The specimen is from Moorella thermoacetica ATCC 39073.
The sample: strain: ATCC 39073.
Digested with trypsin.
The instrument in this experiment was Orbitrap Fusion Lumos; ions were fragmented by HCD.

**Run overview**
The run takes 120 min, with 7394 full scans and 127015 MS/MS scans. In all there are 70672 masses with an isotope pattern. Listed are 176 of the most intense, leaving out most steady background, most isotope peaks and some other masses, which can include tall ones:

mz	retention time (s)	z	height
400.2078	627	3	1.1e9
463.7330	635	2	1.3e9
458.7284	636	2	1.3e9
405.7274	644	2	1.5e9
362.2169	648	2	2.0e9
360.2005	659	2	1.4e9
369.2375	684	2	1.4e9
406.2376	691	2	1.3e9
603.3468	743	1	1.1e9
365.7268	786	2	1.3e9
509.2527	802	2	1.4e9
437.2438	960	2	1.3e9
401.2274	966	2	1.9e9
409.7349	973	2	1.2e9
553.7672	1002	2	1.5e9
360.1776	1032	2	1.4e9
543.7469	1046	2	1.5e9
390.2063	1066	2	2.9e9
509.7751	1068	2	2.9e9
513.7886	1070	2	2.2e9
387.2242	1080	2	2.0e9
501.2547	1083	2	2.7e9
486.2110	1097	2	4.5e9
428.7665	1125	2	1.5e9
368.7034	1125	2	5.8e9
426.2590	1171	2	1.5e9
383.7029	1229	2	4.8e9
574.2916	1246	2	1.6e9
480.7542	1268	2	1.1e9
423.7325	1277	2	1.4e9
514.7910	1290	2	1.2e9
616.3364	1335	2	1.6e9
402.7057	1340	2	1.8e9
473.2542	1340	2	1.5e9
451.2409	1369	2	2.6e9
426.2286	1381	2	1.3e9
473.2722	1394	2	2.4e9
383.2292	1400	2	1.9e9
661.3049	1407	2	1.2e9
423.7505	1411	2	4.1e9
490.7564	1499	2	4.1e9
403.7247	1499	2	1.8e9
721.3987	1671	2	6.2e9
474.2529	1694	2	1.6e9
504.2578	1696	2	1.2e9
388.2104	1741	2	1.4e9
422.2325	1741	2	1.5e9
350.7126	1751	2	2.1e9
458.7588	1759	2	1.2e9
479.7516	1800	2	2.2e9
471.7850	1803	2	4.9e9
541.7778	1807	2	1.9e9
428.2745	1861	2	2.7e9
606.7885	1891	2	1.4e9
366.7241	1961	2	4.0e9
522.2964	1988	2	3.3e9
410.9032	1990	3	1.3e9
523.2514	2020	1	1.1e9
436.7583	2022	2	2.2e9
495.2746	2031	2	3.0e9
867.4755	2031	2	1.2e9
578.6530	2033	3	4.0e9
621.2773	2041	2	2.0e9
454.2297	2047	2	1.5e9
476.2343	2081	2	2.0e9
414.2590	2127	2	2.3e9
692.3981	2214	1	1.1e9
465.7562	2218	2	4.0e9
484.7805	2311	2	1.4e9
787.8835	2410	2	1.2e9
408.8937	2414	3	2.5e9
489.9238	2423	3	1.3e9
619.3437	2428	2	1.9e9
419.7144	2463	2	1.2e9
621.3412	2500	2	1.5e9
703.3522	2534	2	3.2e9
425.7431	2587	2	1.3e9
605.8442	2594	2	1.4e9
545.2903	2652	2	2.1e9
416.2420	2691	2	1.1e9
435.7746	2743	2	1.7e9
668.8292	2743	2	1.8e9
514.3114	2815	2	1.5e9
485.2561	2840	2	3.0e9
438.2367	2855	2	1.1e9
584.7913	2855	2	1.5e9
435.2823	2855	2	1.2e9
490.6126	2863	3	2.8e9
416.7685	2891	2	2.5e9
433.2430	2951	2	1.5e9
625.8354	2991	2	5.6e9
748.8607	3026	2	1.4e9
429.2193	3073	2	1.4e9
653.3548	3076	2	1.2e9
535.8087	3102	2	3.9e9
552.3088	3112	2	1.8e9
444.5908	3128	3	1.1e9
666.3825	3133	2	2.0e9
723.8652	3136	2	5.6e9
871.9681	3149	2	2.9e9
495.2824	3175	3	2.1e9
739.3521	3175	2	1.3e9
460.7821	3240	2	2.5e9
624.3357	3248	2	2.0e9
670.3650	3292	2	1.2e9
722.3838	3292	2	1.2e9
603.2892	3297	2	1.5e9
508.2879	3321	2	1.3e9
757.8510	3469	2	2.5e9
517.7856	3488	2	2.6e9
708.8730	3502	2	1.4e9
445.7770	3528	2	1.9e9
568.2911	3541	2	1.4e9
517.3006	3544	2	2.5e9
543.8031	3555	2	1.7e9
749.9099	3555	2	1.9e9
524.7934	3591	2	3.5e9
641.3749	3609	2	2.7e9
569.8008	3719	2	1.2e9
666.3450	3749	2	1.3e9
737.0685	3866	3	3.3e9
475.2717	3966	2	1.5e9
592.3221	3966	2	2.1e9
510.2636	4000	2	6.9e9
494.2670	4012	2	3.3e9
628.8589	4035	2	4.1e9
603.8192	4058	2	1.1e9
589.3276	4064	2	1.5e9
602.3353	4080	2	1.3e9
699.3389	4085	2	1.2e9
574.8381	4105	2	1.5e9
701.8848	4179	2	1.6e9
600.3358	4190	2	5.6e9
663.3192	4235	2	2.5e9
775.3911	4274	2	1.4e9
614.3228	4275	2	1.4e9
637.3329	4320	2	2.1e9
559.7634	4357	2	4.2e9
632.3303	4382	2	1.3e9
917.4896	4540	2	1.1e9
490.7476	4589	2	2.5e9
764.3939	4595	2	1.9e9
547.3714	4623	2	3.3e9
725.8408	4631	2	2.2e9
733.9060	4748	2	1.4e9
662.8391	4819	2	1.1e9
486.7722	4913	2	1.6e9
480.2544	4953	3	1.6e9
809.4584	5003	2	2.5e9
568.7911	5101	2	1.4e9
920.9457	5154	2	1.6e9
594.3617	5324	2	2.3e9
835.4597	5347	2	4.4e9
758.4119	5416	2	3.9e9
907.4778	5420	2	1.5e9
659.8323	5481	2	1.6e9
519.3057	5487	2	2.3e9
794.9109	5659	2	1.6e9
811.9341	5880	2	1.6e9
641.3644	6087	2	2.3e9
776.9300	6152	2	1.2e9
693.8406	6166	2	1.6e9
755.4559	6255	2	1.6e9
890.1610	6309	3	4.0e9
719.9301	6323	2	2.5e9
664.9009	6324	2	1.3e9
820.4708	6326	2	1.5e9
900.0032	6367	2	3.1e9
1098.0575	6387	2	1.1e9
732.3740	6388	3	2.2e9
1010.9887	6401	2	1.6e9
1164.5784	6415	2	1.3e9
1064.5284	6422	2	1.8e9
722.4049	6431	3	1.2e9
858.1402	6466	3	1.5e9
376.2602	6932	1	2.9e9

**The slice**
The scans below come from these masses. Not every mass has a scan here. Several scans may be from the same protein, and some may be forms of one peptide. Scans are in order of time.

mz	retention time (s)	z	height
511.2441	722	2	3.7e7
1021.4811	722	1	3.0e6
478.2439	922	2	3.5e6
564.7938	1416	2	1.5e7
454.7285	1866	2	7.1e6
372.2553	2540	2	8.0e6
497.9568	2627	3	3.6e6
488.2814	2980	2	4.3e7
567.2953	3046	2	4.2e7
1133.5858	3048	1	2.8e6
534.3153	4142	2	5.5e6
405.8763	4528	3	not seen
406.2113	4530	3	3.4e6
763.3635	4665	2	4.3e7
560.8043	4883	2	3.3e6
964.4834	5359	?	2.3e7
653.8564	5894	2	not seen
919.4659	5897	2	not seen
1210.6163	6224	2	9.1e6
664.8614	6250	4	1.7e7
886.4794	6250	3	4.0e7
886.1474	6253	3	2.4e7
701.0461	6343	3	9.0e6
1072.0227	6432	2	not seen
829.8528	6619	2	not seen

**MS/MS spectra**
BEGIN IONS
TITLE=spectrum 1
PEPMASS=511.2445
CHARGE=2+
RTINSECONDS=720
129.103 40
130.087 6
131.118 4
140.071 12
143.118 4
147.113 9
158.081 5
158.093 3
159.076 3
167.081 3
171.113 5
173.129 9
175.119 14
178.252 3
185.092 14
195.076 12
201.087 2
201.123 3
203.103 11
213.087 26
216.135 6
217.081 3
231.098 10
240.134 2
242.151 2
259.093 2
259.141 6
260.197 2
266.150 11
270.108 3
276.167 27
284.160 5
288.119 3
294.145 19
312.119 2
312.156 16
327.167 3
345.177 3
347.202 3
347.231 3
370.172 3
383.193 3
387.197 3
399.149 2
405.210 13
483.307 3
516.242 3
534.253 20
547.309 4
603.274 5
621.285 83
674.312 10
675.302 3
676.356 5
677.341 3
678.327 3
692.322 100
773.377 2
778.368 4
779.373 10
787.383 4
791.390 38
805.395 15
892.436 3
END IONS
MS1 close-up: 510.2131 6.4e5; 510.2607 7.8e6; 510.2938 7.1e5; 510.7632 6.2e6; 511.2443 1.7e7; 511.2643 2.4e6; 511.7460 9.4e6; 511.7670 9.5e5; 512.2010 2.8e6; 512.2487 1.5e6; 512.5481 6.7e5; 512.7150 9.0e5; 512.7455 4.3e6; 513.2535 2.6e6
Putative peptide: ETVASEETR 99%
From: Hemerythrin HHE cation binding domain protein (Moth_1931, Q2RH59)
Fragment ions: y6 (692.32), y5 (621.29), y7 (791.39), y2 (276.17), b2-H2O (213.09), y4 (534.25), b3-H2O (312.16), y1 (175.12), y3 (405.21), a2 (203.10), b2 (231.10), y6-H2O (674.31), TV-CO internal (173.13), y2-NH3 (259.14), VA internal (171.11), y5-H2O (603.27), VA-CO internal (143.12), y4-H2O (516.24), y6-NH3 (675.30), SE internal (217.08), y1-NH3 (158.09), AS internal (159.08), ASE-H2O internal (270.11), b4-H2O (383.19), TV internal (201.12), y3-H2O (387.20), y8 (892.44), ASE internal (288.12), y7-H2O (773.38), EE internal (259.09)

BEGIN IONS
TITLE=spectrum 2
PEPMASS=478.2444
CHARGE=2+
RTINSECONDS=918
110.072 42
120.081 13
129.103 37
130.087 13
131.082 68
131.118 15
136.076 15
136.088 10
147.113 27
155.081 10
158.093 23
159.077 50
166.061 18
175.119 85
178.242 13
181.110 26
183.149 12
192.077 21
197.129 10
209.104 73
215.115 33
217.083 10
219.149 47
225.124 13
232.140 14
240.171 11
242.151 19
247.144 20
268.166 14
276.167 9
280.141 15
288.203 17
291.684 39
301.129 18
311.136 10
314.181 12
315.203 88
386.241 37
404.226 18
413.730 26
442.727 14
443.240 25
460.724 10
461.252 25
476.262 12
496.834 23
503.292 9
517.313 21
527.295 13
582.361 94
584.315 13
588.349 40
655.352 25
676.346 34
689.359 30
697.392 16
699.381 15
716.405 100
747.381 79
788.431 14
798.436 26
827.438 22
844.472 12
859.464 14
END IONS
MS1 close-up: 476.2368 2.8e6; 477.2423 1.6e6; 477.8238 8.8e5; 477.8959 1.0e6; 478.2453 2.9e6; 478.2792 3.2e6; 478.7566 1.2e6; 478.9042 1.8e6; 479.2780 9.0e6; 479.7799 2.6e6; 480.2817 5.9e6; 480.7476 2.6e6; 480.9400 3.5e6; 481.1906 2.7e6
Putative peptide: AHAAELMGR 99%
From: Flagellar biosynthesis protein FlhA (flhA, Q2RKD1)
Fragment ions: y1 (175.12), y7 (747.38), b2 (209.10), imm. H (110.07), y6 (676.35), y2-NH3 (215.12), a2 (181.11), y1-NH3 (158.09), b3 (280.14), y2 (232.14), y8²⁺ (442.73), y4 (476.26)

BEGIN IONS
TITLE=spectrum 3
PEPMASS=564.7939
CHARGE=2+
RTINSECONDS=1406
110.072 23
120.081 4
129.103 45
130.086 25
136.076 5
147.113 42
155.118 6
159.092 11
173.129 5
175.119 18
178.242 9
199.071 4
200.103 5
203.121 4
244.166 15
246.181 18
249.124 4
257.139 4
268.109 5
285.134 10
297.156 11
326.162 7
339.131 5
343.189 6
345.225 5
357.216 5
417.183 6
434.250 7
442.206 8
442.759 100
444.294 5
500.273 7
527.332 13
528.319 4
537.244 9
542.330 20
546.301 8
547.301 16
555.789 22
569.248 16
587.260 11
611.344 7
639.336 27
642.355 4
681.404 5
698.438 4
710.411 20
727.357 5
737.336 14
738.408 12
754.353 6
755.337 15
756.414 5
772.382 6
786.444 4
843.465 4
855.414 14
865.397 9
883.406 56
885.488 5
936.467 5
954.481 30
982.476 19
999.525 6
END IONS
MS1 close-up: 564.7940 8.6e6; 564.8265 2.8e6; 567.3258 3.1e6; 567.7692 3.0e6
Putative peptide: EDWRPAQVK 98%
From: Hemerythrin HHE cation binding domain protein (Moth_1931, Q2RH59)
Fragment ions: y7²⁺ (442.76), b7 (883.41), y1-H2O (129.10), y1 (147.11), a8 (954.48), y1-NH3 (130.09), parent-H2O²⁺ (555.79), y5 (542.33), b8 (982.48), y2 (246.18), b4-H2O (569.25), a7 (855.41), b6-H2O (737.34), imm. W (159.09), b4 (587.26), PAQ internal (297.16), b7-H2O (865.40), b7²⁺ (442.21), y7-NH3²⁺ (434.25), y8²⁺ (500.27), WR internal (343.19), AQ internal (200.10), y6-NH3 (681.40), y3-NH3 (357.22), y6 (698.44)
Apparently also in the isolation window: GNNGGDGLVVAR (2+, m/z 564.79): y1 (175.12), y3 (345.23), y4 (444.29), y8 (786.44), y9 (843.47)

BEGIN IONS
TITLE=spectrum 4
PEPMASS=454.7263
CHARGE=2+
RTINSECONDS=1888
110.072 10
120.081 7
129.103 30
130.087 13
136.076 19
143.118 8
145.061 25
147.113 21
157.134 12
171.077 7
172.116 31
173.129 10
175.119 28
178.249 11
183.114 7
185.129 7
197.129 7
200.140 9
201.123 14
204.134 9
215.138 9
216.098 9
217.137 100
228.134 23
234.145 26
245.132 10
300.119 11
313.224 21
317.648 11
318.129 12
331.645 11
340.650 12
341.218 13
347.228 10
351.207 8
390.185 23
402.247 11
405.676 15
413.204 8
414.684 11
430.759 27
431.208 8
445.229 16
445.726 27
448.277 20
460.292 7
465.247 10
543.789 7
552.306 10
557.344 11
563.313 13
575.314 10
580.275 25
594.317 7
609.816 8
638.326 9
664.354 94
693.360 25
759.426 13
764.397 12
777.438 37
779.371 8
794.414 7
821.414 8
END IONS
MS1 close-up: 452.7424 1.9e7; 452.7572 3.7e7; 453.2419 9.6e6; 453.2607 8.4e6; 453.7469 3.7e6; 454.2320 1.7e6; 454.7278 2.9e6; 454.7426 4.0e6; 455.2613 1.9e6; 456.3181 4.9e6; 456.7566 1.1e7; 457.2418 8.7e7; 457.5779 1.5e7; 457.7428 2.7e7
Putative peptide: SGALDNFGK 99%
From: Flagellar biosynthesis protein FlhA (flhA, Q2RKD1)
Fragment ions: y1-H2O (129.10), parent-H2O²⁺ (445.73), y5 (580.28), b2 (145.06), y6 (693.36), y1 (147.11), y1-NH3 (130.09), y7 (764.40), y4 (465.25), b3 (216.10), y2 (204.13), y3 (351.21), y8 (821.41), imm. F (120.08)
Apparently also in the isolation window: MLTDTLSK (2+, m/z 454.74): y2 (234.15), b2 (245.13), y3 (347.23), y4 (448.28), y6 (664.35), y7 (777.44)

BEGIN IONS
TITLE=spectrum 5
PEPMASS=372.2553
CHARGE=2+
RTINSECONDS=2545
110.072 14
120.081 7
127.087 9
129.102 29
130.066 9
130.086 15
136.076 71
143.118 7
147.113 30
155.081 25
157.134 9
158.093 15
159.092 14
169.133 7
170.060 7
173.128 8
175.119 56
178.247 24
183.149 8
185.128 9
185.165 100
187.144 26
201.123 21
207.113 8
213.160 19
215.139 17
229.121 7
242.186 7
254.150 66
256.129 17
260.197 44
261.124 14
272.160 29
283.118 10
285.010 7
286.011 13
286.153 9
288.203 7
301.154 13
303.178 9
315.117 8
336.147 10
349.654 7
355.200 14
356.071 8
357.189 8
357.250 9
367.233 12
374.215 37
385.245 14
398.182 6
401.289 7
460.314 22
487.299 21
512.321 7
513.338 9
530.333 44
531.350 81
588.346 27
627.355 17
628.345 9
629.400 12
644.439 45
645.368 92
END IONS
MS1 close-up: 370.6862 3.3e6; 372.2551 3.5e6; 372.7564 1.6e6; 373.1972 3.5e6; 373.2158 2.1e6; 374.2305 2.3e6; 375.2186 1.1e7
Putative peptide: VLASLLK 85%
From: Flagellar biosynthesis protein FlhA (flhA, Q2RKD1)
Fragment ions: a2 (185.17), y5 (531.35), LAS-H2O internal (254.15), y6 (644.44), y2 (260.20), y1 (147.11), LAS internal (272.16), y1-H2O (129.10), y4 (460.31), b2 (213.16), y1-NH3 (130.09), LASL internal (385.25), y5-H2O (513.34), y2-H2O (242.19)

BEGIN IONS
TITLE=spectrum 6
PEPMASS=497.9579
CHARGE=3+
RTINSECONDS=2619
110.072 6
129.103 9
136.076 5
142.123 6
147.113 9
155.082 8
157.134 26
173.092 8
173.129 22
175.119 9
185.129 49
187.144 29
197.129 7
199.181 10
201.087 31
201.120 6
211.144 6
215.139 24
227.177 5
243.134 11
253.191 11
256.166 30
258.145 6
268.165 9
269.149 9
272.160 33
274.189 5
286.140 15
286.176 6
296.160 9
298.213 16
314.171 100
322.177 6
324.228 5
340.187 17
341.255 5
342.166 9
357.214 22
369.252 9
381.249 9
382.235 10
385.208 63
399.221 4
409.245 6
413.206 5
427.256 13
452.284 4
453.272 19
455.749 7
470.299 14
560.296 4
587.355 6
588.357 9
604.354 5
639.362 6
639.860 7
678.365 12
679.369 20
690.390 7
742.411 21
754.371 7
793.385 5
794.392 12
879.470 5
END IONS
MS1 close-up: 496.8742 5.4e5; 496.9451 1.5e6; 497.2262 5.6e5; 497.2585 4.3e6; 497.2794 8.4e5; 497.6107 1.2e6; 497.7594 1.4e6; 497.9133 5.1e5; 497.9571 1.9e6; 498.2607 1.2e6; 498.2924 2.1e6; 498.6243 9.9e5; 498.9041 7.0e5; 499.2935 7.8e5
Putative peptide: LTAITLHPQLEQK 90%
From: Flagellar biosynthesis protein FlhA (flhA, Q2RKD1)
Fragment ions: a2 (187.14), b2 (215.14), y6 (742.41), y1-H2O (129.10), y1 (147.11), b4-H2O (381.25), b3-H2O (268.17), b2-H2O (197.13), y11²⁺ M+1 (639.86), b3 (286.18), imm. H (110.07), y2-NH3 (258.15), y11²⁺ (639.36), y7 (879.47)

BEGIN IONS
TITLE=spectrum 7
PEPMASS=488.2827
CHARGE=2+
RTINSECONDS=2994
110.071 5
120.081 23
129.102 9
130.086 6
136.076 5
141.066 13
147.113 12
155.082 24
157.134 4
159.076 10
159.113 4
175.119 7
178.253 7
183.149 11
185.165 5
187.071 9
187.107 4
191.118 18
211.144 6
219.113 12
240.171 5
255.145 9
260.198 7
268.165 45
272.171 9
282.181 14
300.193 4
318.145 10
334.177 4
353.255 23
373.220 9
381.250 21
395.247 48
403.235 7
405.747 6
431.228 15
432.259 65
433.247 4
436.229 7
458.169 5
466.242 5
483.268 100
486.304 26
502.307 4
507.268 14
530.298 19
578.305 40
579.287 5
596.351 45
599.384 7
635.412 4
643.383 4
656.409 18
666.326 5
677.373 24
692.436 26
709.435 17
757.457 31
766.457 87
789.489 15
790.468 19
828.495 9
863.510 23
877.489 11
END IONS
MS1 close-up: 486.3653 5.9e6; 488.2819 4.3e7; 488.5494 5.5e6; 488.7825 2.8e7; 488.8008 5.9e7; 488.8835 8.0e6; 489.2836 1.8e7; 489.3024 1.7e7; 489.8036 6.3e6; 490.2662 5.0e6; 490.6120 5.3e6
Putative peptide: FATGILTPR 90%
From: Hemerythrin HHE cation binding domain protein (Moth_1931, Q2RH59)
Fragment ions: y7 (757.46), y4 (486.30), imm. F (120.08), y6 (656.41), a2 (191.12), b2 (219.11), y2 (272.17), y8 (828.50), y2-NH3 (255.15), y3 (373.22), y5 (599.38), y1 (175.12), y8-H2O²⁺ (405.75)
Apparently also in the isolation window: LPGIIPNPR (2+, m/z 488.80): b2 (211.14), b3 (268.17), b4 (381.25), y4 (483.27), y5 (596.35), y6 (709.44), y7 (766.46), y8 (863.51)

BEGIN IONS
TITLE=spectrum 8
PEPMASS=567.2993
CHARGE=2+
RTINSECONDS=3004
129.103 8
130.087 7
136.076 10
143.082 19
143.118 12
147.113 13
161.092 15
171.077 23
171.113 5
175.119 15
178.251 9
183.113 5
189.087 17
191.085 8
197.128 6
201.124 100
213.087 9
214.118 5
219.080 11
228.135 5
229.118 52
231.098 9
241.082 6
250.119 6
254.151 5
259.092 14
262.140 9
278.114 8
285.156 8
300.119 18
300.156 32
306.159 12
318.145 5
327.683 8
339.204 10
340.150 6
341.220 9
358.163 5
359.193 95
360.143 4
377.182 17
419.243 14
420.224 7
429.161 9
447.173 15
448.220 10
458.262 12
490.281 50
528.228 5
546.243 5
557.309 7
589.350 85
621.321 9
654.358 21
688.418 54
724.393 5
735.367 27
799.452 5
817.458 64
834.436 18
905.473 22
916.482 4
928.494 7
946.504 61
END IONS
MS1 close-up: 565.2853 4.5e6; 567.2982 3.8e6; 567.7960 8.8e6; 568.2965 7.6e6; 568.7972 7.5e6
Putative peptide: DLAVNYVPDK 90%
From: Hemerythrin HHE cation binding domain protein (Moth_1931, Q2RH59)
Fragment ions: a2 (201.12), y3 (359.19), b2 (229.12), b3 (300.16), y6 (735.37), y8 (905.47), y7 (834.44), VNY internal (377.18), y1 (147.11), y4 (458.26), AVNY internal (448.22), imm. Y (136.08), y5 (621.32), y2 (262.14), y1-H2O (129.10), AVN internal (285.16), y1-NH3 (130.09)
Apparently also in the isolation window: STEEVVAIMR (2+, m/z 567.80): y1 (175.12), b2 (189.09), y2 (306.16), y3 (419.24), b4 (447.17), y4 (490.28), b5 (546.24), y5 (589.35), y6 (688.42), y7 (817.46), y8 (946.50)

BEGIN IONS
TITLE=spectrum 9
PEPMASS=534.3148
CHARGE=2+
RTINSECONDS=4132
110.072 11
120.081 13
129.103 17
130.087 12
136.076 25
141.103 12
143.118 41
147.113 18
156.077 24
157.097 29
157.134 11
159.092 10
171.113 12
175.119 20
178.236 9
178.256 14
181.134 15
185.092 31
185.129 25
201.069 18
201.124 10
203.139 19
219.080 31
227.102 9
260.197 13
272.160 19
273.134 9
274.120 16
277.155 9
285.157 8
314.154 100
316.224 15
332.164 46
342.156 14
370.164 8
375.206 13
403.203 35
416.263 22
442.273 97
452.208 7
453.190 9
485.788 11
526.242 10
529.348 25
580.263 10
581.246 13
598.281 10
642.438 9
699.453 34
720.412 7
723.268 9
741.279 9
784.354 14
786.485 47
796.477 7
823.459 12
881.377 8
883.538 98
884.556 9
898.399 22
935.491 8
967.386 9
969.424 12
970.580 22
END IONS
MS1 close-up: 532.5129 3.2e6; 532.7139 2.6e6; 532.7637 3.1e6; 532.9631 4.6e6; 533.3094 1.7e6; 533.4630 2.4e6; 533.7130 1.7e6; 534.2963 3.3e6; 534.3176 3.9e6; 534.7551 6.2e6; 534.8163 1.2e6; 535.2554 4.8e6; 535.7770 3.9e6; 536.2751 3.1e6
Putative peptide: PSPSGLLGALR 99%
From: Flagellar biosynthesis protein FlhA (flhA, Q2RKD1)
Fragment ions: y9 (883.54), y9²⁺ (442.27), y8 (786.49), y7 (699.45), b2 (185.09), a2 (157.10), y5 (529.35), y4 (416.26), y1 (175.12), y10²⁺ (485.79)

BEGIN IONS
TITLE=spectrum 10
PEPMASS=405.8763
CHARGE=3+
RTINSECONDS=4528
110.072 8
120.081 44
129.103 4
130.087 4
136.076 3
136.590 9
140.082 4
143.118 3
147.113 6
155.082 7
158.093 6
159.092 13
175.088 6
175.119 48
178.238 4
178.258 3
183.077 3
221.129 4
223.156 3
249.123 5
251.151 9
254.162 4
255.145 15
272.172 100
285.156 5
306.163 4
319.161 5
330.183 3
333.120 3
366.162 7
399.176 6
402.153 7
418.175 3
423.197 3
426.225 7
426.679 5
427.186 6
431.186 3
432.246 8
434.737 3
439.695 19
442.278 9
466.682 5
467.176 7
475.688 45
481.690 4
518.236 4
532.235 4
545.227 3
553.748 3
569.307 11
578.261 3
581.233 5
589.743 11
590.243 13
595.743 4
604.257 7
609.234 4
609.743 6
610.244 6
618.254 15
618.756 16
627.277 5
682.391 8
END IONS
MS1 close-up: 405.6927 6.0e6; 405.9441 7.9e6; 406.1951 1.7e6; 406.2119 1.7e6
Putative peptide: EAFWLHLGDK 99%
From: Hemerythrin HHE cation binding domain protein (Moth_1931, Q2RH59)
Fragment ions: imm. F (120.08), imm. W (159.09), y5 (569.31), y6 (682.39), imm. H (110.07), y4 (432.25), y7-NH3²⁺ (426.23), y1 (147.11), y5²⁺ (285.16), y3 (319.16), y1-H2O (129.10), y1-NH3 (130.09), y7²⁺ (434.74), HLGD internal (423.20), b2-H2O (183.08)

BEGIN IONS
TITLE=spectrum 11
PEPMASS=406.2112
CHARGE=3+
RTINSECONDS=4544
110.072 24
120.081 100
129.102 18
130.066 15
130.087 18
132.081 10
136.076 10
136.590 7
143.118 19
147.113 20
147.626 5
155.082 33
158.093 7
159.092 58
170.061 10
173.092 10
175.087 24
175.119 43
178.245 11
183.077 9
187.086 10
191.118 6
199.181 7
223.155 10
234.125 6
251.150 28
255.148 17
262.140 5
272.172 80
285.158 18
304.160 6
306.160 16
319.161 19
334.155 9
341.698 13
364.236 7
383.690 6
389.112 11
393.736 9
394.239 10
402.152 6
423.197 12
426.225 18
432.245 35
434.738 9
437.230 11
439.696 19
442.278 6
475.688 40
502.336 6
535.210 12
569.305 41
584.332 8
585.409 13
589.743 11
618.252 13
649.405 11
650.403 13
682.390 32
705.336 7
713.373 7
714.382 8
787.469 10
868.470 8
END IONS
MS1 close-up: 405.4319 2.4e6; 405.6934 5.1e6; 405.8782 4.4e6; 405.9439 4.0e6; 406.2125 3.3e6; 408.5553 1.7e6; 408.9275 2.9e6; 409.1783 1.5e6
Putative peptide: EAFWLHLGDK as its M+1 isotope 99%
From: Hemerythrin HHE cation binding domain protein (Moth_1931, Q2RH59)
Fragment ions: imm. F (120.08), imm. W (159.09), y5 (569.31), y4 (432.25), y6 (682.39), LH internal (251.15), imm. H (110.07), y1 (147.11), y3 (319.16), y5²⁺ (285.16), y1-H2O (129.10), y7-NH3²⁺ (426.23), y1-NH3 (130.09), FW-CO internal (306.16), y6²⁺ (341.70), HLGD internal (423.20), WLH internal (437.23), LH-CO internal (223.16), a2 (173.09), y7²⁺ (434.74), FW internal (334.16), b2-H2O (183.08), y7 (868.47), LHL internal (364.24), b6-H2O²⁺ (383.69), y2 (262.14)

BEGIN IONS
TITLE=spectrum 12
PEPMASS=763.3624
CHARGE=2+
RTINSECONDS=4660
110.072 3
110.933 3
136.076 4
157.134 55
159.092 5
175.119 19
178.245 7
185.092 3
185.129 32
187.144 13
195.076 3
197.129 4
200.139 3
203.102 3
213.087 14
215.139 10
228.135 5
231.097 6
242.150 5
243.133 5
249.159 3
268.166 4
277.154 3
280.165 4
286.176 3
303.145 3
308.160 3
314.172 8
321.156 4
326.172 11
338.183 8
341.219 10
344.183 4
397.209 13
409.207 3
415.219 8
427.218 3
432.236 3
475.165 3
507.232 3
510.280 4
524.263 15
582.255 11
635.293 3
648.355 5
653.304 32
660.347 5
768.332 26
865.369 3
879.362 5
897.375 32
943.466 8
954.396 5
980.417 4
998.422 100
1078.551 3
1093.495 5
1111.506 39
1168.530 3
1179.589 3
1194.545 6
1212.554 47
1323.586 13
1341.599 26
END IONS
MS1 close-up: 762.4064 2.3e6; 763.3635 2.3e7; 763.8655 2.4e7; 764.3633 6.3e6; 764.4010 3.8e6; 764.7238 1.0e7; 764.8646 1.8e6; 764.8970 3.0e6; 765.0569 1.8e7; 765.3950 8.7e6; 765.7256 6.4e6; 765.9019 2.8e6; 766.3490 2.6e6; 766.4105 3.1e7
Putative peptide: ALETLTEDEWYR 99%
From: Hemerythrin HHE cation binding domain protein (Moth_1931, Q2RH59)
Fragment ions: y7 (998.42), a2 (157.13), y9 (1212.55), y8 (1111.51), y6 (897.38), b2 (185.13), y4 (653.30), y5 (768.33), y10 (1341.60), y1 (175.12), y3 (524.26), ET-H2O internal (213.09), TL-CO internal (187.14), y10-H2O (1323.59), b4-H2O (397.21), LET-H2O internal (326.17), TL internal (215.14), b3 (314.17), y2 (338.18), b4 (415.22), ET internal (231.10), y9-H2O (1194.55), LE internal (243.13), y8-H2O (1093.50), imm. W (159.09), y6-H2O (879.36), imm. Y (136.08), LET internal (344.18), y2-NH3 (321.16), y7-H2O (980.42), TL-H2O internal (197.13), ET-CO internal (203.10), y3-NH3 (507.23), TEDE internal (475.17), y4-H2O (635.29), a3 (286.18)

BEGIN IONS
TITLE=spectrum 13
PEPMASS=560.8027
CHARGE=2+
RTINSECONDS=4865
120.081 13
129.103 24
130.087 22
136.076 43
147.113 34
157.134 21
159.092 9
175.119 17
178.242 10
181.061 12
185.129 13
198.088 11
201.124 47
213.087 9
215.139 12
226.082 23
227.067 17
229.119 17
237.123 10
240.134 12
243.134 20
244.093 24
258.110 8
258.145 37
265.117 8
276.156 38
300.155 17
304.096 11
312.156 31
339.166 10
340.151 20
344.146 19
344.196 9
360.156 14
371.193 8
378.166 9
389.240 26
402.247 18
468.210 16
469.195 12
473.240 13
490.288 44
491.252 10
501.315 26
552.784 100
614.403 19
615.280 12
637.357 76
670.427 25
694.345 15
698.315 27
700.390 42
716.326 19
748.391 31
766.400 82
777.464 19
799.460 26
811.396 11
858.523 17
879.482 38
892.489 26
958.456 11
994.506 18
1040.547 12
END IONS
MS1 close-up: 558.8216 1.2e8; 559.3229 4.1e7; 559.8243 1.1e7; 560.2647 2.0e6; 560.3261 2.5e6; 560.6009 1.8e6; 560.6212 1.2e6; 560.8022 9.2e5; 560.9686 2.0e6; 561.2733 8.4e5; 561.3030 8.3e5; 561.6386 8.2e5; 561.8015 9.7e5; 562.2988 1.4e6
Putative peptide: DLDYLVGAVR 99%
From: Flagellar biosynthesis protein FlhA (flhA, Q2RKD1)
Fragment ions: a2 (201.12), imm. Y (136.08), y8 (892.49), y5 (501.32), b3 (344.15), y6 (614.40), y7 (777.46), y4 (402.25), b2 (229.12), y1 (175.12)

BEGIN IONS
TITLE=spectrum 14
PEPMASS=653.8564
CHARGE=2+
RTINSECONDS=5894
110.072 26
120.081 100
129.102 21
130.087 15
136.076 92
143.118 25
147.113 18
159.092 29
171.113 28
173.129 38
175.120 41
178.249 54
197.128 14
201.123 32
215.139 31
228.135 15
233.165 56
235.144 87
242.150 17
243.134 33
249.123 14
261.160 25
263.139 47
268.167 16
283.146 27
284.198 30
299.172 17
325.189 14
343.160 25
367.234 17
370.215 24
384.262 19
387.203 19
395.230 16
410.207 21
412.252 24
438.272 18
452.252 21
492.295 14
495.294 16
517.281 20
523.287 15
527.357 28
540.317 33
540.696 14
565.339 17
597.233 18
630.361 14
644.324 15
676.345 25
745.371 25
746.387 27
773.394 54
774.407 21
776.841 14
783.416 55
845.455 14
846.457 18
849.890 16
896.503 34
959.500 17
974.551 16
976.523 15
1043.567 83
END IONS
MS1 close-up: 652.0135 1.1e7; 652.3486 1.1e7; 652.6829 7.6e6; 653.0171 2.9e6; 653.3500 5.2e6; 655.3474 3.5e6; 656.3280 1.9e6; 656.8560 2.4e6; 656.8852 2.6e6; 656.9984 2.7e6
Putative peptide: YVFIQYFAVR as its M+1 isotope 98%
From: Hemerythrin HHE cation binding domain protein (Moth_1931, Q2RH59)
Fragment ions: imm. F (120.08), imm. Y (136.08), a2 (235.14), y8 (1043.57), y6 (783.42), b2 (263.14), y1 (175.12), y7 (896.50), b3 (410.21), a4 (495.29), b4 (523.29), y4 (492.30)

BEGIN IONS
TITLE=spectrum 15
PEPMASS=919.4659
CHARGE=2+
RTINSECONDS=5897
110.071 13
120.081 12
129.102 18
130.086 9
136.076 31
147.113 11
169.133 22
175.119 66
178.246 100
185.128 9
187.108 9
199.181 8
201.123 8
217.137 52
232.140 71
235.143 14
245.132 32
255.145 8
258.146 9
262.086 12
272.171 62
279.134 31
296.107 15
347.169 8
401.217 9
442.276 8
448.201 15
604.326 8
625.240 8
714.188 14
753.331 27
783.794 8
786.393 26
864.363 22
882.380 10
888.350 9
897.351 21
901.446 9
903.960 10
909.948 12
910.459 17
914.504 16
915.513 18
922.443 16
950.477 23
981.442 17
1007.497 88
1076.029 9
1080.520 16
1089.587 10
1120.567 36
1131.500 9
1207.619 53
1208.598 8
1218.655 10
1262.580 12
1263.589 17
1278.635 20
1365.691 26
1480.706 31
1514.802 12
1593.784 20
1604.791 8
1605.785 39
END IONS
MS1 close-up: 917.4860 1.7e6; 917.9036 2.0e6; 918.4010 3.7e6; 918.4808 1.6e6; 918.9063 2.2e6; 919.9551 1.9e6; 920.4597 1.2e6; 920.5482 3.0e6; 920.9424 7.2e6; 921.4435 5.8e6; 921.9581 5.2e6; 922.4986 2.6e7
Putative peptide: IMLDSASIGYC[Carbamidomethyl]LIEPR 99%
From: Hemerythrin HHE cation binding domain protein (Moth_1931, Q2RH59)
Fragment ions: y8 (1007.50), y1 (175.12), y2 (272.17), y10 (1207.62), a2 (217.14), y9 (1120.57), b2 (245.13), y13 (1480.71), imm. Y (136.08), y12 (1365.69), y7 (950.48), y11 (1278.64), y14 (1593.78), parent-H2O²⁺ (910.46), SIG internal (258.15), y3 (401.22), y2-NH3 (255.15), SI internal (201.12)

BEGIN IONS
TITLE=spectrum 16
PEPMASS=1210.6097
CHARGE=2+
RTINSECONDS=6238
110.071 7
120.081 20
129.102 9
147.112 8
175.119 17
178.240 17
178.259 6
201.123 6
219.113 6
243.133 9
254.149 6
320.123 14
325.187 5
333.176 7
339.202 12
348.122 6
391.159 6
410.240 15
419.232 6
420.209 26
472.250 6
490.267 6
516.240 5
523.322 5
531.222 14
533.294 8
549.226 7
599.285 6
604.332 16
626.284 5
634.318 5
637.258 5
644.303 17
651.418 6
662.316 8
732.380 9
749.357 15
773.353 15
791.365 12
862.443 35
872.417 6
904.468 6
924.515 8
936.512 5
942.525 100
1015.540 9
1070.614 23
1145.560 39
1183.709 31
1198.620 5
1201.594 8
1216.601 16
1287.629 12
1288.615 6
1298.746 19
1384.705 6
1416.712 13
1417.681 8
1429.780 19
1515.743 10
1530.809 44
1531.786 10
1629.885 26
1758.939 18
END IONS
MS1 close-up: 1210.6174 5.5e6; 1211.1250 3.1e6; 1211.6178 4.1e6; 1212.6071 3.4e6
Putative peptide: GDFAGTLEVTMDLKPLQAISGEK 90%
From: Hemerythrin HHE cation binding domain protein (Moth_1931, Q2RH59)
Fragment ions: y9 (942.53), y14 (1530.81), y11 (1183.71), y4 (420.21), y15 (1629.89), y10 (1070.61), imm. F (120.08), y13 (1429.78), y12 (1298.75), y16 (1758.94), b7-H2O (644.30), y6 (604.33), b8-H2O (773.35), PLQA internal (410.24), b6-H2O (531.22), b3 (320.12), b8 (791.37), PLQ internal (339.20), y7 (732.38), y19²⁺ (1015.54), LE internal (243.13), y1-H2O (129.10), b7 (662.32), parent-H2O²⁺ (1201.59), y5 (533.29), y1 (147.11), y9-H2O (924.52), y3 (333.18), b6 (549.23), FA internal (219.11), VT internal (201.12), b9-H2O (872.42), TMD internal (348.12), b4 (391.16), a7 (634.32), y17²⁺ (936.51), PLQAI internal (523.32)

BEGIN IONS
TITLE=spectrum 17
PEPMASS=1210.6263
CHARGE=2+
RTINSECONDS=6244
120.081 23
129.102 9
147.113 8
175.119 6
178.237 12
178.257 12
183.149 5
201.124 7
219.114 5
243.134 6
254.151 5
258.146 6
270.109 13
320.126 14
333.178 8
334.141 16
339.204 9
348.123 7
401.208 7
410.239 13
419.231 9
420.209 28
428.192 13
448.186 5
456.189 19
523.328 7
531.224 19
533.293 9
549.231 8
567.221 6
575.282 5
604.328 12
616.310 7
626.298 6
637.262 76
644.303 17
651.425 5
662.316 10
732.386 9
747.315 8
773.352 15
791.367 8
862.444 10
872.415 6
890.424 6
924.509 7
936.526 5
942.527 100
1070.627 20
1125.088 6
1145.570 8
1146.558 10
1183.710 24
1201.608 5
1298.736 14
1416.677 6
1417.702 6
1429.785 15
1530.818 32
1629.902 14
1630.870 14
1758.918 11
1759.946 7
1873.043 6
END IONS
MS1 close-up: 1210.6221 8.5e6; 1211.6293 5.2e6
Same precursor as scan 16 and at about the same time. Recurring here: that scan's y10, y11, y12, y13, y14, y15, y16 and y17²⁺.
Putative peptide: GDFAGTLEVTMDLKPLQAISGEK 99%
From: Hemerythrin HHE cation binding domain protein (Moth_1931, Q2RH59)
Fragment ions: y9 (942.53), y14 (1530.82), y4 (420.21), y11 (1183.71), imm. F (120.08), y10 (1070.63), b6-H2O (531.22), b7-H2O (644.30), DFA internal (334.14), b8-H2O (773.35), y13 (1429.79), y12 (1298.74), b3 (320.13), y15 (1629.90), PLQA internal (410.24), y6 (604.33), y16 (1758.92), b7 (662.32), y5 (533.29), PLQ internal (339.20), y7 (732.39), y1-H2O (129.10), b8 (791.37), y3 (333.18), b6 (549.23), y1 (147.11), TMD internal (348.12), VT internal (201.12), y9-H2O (924.51), PLQAI internal (523.33), b9 (890.42), b9-H2O (872.42), y2-H2O (258.15), LE internal (243.13), parent-H2O²⁺ (1201.61), b5 (448.19), y17²⁺ (936.53), FA internal (219.11)

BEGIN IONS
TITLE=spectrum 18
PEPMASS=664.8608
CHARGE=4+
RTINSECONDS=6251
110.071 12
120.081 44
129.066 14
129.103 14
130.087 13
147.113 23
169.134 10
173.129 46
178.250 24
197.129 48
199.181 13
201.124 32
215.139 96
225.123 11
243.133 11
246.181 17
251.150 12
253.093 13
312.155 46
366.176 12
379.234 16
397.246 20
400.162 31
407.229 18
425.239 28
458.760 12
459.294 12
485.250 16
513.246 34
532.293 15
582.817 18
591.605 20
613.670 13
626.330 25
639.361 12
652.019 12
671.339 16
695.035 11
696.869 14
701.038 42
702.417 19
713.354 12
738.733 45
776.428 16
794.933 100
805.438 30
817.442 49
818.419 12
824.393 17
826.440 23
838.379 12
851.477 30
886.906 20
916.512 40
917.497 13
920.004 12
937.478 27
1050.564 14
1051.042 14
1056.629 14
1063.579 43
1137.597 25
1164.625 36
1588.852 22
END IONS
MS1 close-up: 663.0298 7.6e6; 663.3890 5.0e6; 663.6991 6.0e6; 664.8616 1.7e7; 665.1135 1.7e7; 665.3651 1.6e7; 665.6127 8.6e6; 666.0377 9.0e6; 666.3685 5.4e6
Putative peptide: EISLIFDHLPVDITFVDKDNVVK 99%
From: Hemerythrin HHE cation binding domain protein (Moth_1931, Q2RH59)
Fragment ions: y14²⁺ (794.93), a2 (215.14), y7 (817.44), PV internal (197.13), y3²⁺ (173.13), b3-H2O (312.16), y19³⁺ (738.73), imm. F (120.08), y9 (1063.58), y18³⁺ (701.04), y8 (916.51), y10 (1164.63), IFDH internal (513.25), IS internal (201.12), FDH internal (400.16), y15²⁺ (851.48), y21³⁺ (805.44), b4-H2O (425.24), b8-H2O (937.48), y1 (147.11), y14 (1588.85), y6 (702.42), y10²⁺ (582.82), y2 (246.18), y20³⁺ (776.43), y9²⁺ (532.29), y1-H2O (129.10), b9-H2O (1050.56), y18²⁺ (1051.04), y12²⁺ (696.87), y16³⁺ (613.67), y1-NH3 (130.09), DH internal (253.09), y4 (459.29), HL internal (251.15), DHL internal (366.18), y17³⁺ (652.02), y8²⁺ (458.76), y16²⁺ (920.00), y11²⁺ (639.36), imm. H (110.07), b2 (243.13), b2-H2O (225.12), b18³⁺ (695.04), PV-CO internal (169.13)

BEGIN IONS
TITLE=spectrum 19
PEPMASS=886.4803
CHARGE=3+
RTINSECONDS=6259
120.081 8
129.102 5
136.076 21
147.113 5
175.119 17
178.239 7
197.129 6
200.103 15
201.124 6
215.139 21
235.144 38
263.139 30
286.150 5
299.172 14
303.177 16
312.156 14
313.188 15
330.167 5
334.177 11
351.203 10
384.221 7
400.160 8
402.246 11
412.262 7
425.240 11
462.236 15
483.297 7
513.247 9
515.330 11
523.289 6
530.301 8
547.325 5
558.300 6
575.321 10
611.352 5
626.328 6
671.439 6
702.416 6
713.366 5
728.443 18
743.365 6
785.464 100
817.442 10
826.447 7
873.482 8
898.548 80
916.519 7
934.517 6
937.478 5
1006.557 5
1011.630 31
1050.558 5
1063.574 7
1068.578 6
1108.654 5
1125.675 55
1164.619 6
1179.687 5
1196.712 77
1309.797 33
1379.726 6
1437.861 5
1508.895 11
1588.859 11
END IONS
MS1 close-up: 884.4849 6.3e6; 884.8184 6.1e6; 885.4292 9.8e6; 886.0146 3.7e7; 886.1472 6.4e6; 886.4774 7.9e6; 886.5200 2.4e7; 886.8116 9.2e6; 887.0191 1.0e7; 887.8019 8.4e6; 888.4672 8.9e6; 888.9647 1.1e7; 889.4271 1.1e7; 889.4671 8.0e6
Putative peptide: EISLIFDHLPVDITFVDKDNVVK as its M+1 isotope 90%
From: Hemerythrin HHE cation binding domain protein (Moth_1931, Q2RH59)
Fragment ions: a2 (215.14), b3-H2O (312.16), b4-H2O (425.24), y14 (1588.86), y7 (817.44), imm. F (120.08), y9 (1063.57), y8 (916.52), y10 (1164.62), y6 (702.42), y9-H2O²⁺ (523.29), b12 (1379.73), b9 (1068.58), y1 (147.11), b3 (330.17), b9-H2O (1050.56), y1-H2O (129.10), b8-H2O (937.48)

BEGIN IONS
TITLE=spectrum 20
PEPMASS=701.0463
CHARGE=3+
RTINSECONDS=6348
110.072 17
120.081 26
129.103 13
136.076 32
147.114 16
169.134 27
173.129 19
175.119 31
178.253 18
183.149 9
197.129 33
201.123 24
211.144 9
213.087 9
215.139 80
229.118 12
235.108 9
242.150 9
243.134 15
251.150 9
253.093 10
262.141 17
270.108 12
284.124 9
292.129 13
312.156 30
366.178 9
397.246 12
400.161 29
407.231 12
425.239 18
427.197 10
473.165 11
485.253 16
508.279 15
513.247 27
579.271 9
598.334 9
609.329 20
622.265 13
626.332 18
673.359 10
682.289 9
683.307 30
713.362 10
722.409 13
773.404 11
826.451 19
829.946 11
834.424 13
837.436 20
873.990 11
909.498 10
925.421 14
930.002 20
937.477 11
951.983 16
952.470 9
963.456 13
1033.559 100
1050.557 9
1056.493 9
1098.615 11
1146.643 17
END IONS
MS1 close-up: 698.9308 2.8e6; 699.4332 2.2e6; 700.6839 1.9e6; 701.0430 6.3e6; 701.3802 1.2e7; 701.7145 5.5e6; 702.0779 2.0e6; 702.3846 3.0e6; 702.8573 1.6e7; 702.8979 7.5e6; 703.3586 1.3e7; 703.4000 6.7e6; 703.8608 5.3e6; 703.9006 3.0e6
Relative to scan 18, the neutral mass is about 555.30 Da lighter. Shared peaks include that scan's b2 and y1. Moved by the same mass, divided by the ion's charge: that scan's y7 to 262.14 (y2 here), y9 to 508.28 (y4 here), y10 to 609.33 (y5 here), y14 to 1033.56 (y9 here), y18²⁺ to 773.40 (y13²⁺ here).
Putative peptide: EISLIFDHLPVDITFVDK 99%
From: Hemerythrin HHE cation binding domain protein (Moth_1931, Q2RH59)
Fragment ions: y9 (1033.56), a2 (215.14), PV internal (197.13), b3-H2O (312.16), FDH internal (400.16), PV-CO internal (169.13), IFDH internal (513.25), imm. F (120.08), IS internal (201.12), y16²⁺ (930.00), y7 (837.44), y5 (609.33), IS-CO internal (173.13), b4-H2O (425.24), imm. H (110.07), y10 (1146.64), y2 (262.14), y1 (147.11), b2 (243.13), y4 (508.28), y1-H2O (129.10), y6 (722.41), DI internal (229.12), y14²⁺ (829.95), b8-H2O (937.48), y13²⁺ (773.40), PVDITF internal (673.36), DH internal (253.09), LP-CO internal (183.15), DHL internal (366.18), HL internal (251.15), b9-H2O (1050.56), LP internal (211.14)

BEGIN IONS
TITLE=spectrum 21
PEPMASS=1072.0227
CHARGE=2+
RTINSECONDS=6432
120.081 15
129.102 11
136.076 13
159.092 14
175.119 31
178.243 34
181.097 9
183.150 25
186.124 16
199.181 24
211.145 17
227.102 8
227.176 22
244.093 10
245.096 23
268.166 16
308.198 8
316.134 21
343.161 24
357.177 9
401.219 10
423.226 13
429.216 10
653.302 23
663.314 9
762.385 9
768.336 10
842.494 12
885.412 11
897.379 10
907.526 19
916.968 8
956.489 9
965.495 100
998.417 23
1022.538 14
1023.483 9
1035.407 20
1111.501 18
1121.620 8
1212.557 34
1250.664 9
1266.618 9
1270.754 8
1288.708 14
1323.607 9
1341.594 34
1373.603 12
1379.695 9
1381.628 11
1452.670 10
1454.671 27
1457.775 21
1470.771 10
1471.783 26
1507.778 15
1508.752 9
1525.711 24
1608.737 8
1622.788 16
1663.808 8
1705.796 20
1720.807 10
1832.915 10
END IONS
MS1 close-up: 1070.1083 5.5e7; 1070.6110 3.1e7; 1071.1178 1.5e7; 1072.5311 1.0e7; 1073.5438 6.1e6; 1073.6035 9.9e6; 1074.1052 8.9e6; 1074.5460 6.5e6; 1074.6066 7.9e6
Compared with scan 12, the neutral mass is about 617.32 Da heavier. The peaks in common include scan 12's y1, y4, y5, y6, y7, y8, y9 and y10.
Putative peptide: ILFPM[Oxidation]ALETLTEDEWYR 99%
From: Hemerythrin HHE cation binding domain protein (Moth_1931, Q2RH59)
Fragment ions: y9 (1212.56), y10 (1341.59), y1 (175.12), y11 (1454.67), y12 (1525.71), a2 (199.18), y4 (653.30), y7 (998.42), b2 (227.18), PM[Oxidation]A internal (316.13), y14-CH4SO (1705.80), y8 (1111.50), imm. F (120.08), imm. W (159.09), imm. Y (136.08), y14²⁺ (885.41), y6 (897.38), PM[Oxidation]AL internal (429.22), y5 (768.34), y10-H2O (1323.61)

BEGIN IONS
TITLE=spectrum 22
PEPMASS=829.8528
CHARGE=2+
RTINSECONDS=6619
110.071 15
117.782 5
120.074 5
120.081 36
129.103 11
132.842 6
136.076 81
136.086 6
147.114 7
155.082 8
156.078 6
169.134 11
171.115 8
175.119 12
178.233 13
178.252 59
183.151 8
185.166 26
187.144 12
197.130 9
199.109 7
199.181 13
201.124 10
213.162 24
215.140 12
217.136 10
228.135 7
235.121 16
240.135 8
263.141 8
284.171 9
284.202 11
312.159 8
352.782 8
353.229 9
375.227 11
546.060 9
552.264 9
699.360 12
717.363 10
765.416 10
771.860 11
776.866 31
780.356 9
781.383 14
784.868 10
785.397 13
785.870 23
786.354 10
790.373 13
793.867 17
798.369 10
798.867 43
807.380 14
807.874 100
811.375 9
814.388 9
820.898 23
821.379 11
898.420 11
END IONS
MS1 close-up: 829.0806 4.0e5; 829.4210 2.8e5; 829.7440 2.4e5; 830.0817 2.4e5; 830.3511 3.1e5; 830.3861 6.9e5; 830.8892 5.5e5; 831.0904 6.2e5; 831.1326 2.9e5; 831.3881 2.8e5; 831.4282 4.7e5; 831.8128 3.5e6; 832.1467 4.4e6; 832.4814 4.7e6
Putative peptide: no confident match

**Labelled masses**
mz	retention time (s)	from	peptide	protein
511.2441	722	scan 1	ETVASEETR	Hemerythrin HHE cation binding domain protein (Q2RH59)
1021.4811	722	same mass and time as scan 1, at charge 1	ETVASEETR	Hemerythrin HHE cation binding domain protein (Q2RH59)
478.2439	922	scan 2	AHAAELMGR	flhA
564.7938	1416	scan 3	EDWRPAQVK	Hemerythrin HHE cation binding domain protein (Q2RH59)
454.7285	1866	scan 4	SGALDNFGK	flhA
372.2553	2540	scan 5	VLASLLK	flhA
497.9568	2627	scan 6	LTAITLHPQLEQK	flhA
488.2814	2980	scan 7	FATGILTPR	Hemerythrin HHE cation binding domain protein (Q2RH59)
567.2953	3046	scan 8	DLAVNYVPDK	Hemerythrin HHE cation binding domain protein (Q2RH59)
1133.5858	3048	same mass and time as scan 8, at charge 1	DLAVNYVPDK	Hemerythrin HHE cation binding domain protein (Q2RH59)
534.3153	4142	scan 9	PSPSGLLGALR	flhA
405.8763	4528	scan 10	EAFWLHLGDK	Hemerythrin HHE cation binding domain protein (Q2RH59)
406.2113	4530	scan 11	EAFWLHLGDK as its M+1 isotope	Hemerythrin HHE cation binding domain protein (Q2RH59)
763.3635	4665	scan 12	ALETLTEDEWYR	Hemerythrin HHE cation binding domain protein (Q2RH59)
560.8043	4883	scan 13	DLDYLVGAVR	flhA
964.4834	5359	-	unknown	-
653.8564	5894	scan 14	YVFIQYFAVR as its M+1 isotope	Hemerythrin HHE cation binding domain protein (Q2RH59)
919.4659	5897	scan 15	IMLDSASIGYC[Carbamidomethyl]LIEPR	Hemerythrin HHE cation binding domain protein (Q2RH59)
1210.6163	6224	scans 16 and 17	GDFAGTLEVTMDLKPLQAISGEK	Hemerythrin HHE cation binding domain protein (Q2RH59)
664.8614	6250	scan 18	EISLIFDHLPVDITFVDKDNVVK	Hemerythrin HHE cation binding domain protein (Q2RH59)
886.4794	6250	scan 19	EISLIFDHLPVDITFVDKDNVVK as its M+1 isotope	Hemerythrin HHE cation binding domain protein (Q2RH59)
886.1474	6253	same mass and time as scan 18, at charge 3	EISLIFDHLPVDITFVDKDNVVK	Hemerythrin HHE cation binding domain protein (Q2RH59)
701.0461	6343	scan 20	EISLIFDHLPVDITFVDK	Hemerythrin HHE cation binding domain protein (Q2RH59)
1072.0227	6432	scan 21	ILFPM[Oxidation]ALETLTEDEWYR	Hemerythrin HHE cation binding domain protein (Q2RH59)
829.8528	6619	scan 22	unknown	-

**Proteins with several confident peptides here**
- Scans 1, 3, 7, 8, 10, 11, 12, 14, 15, 16, 17, 18, 19, 20 and 21: 12 peptides of Hemerythrin HHE cation binding domain protein (Moth_1931, Q2RH59). These scans cover residues 186-195, 220-261, 266-274, 279-310, 358-377 and 381-403 of its 407 residues.
- Scans 2, 4, 5, 6, 9 and 13: 6 peptides of Flagellar biosynthesis protein FlhA (flhA, Q2RKD1). These scans cover residues 2-12, 264-272, 492-500, 534-540, 564-573 and 590-602 of its 690 residues.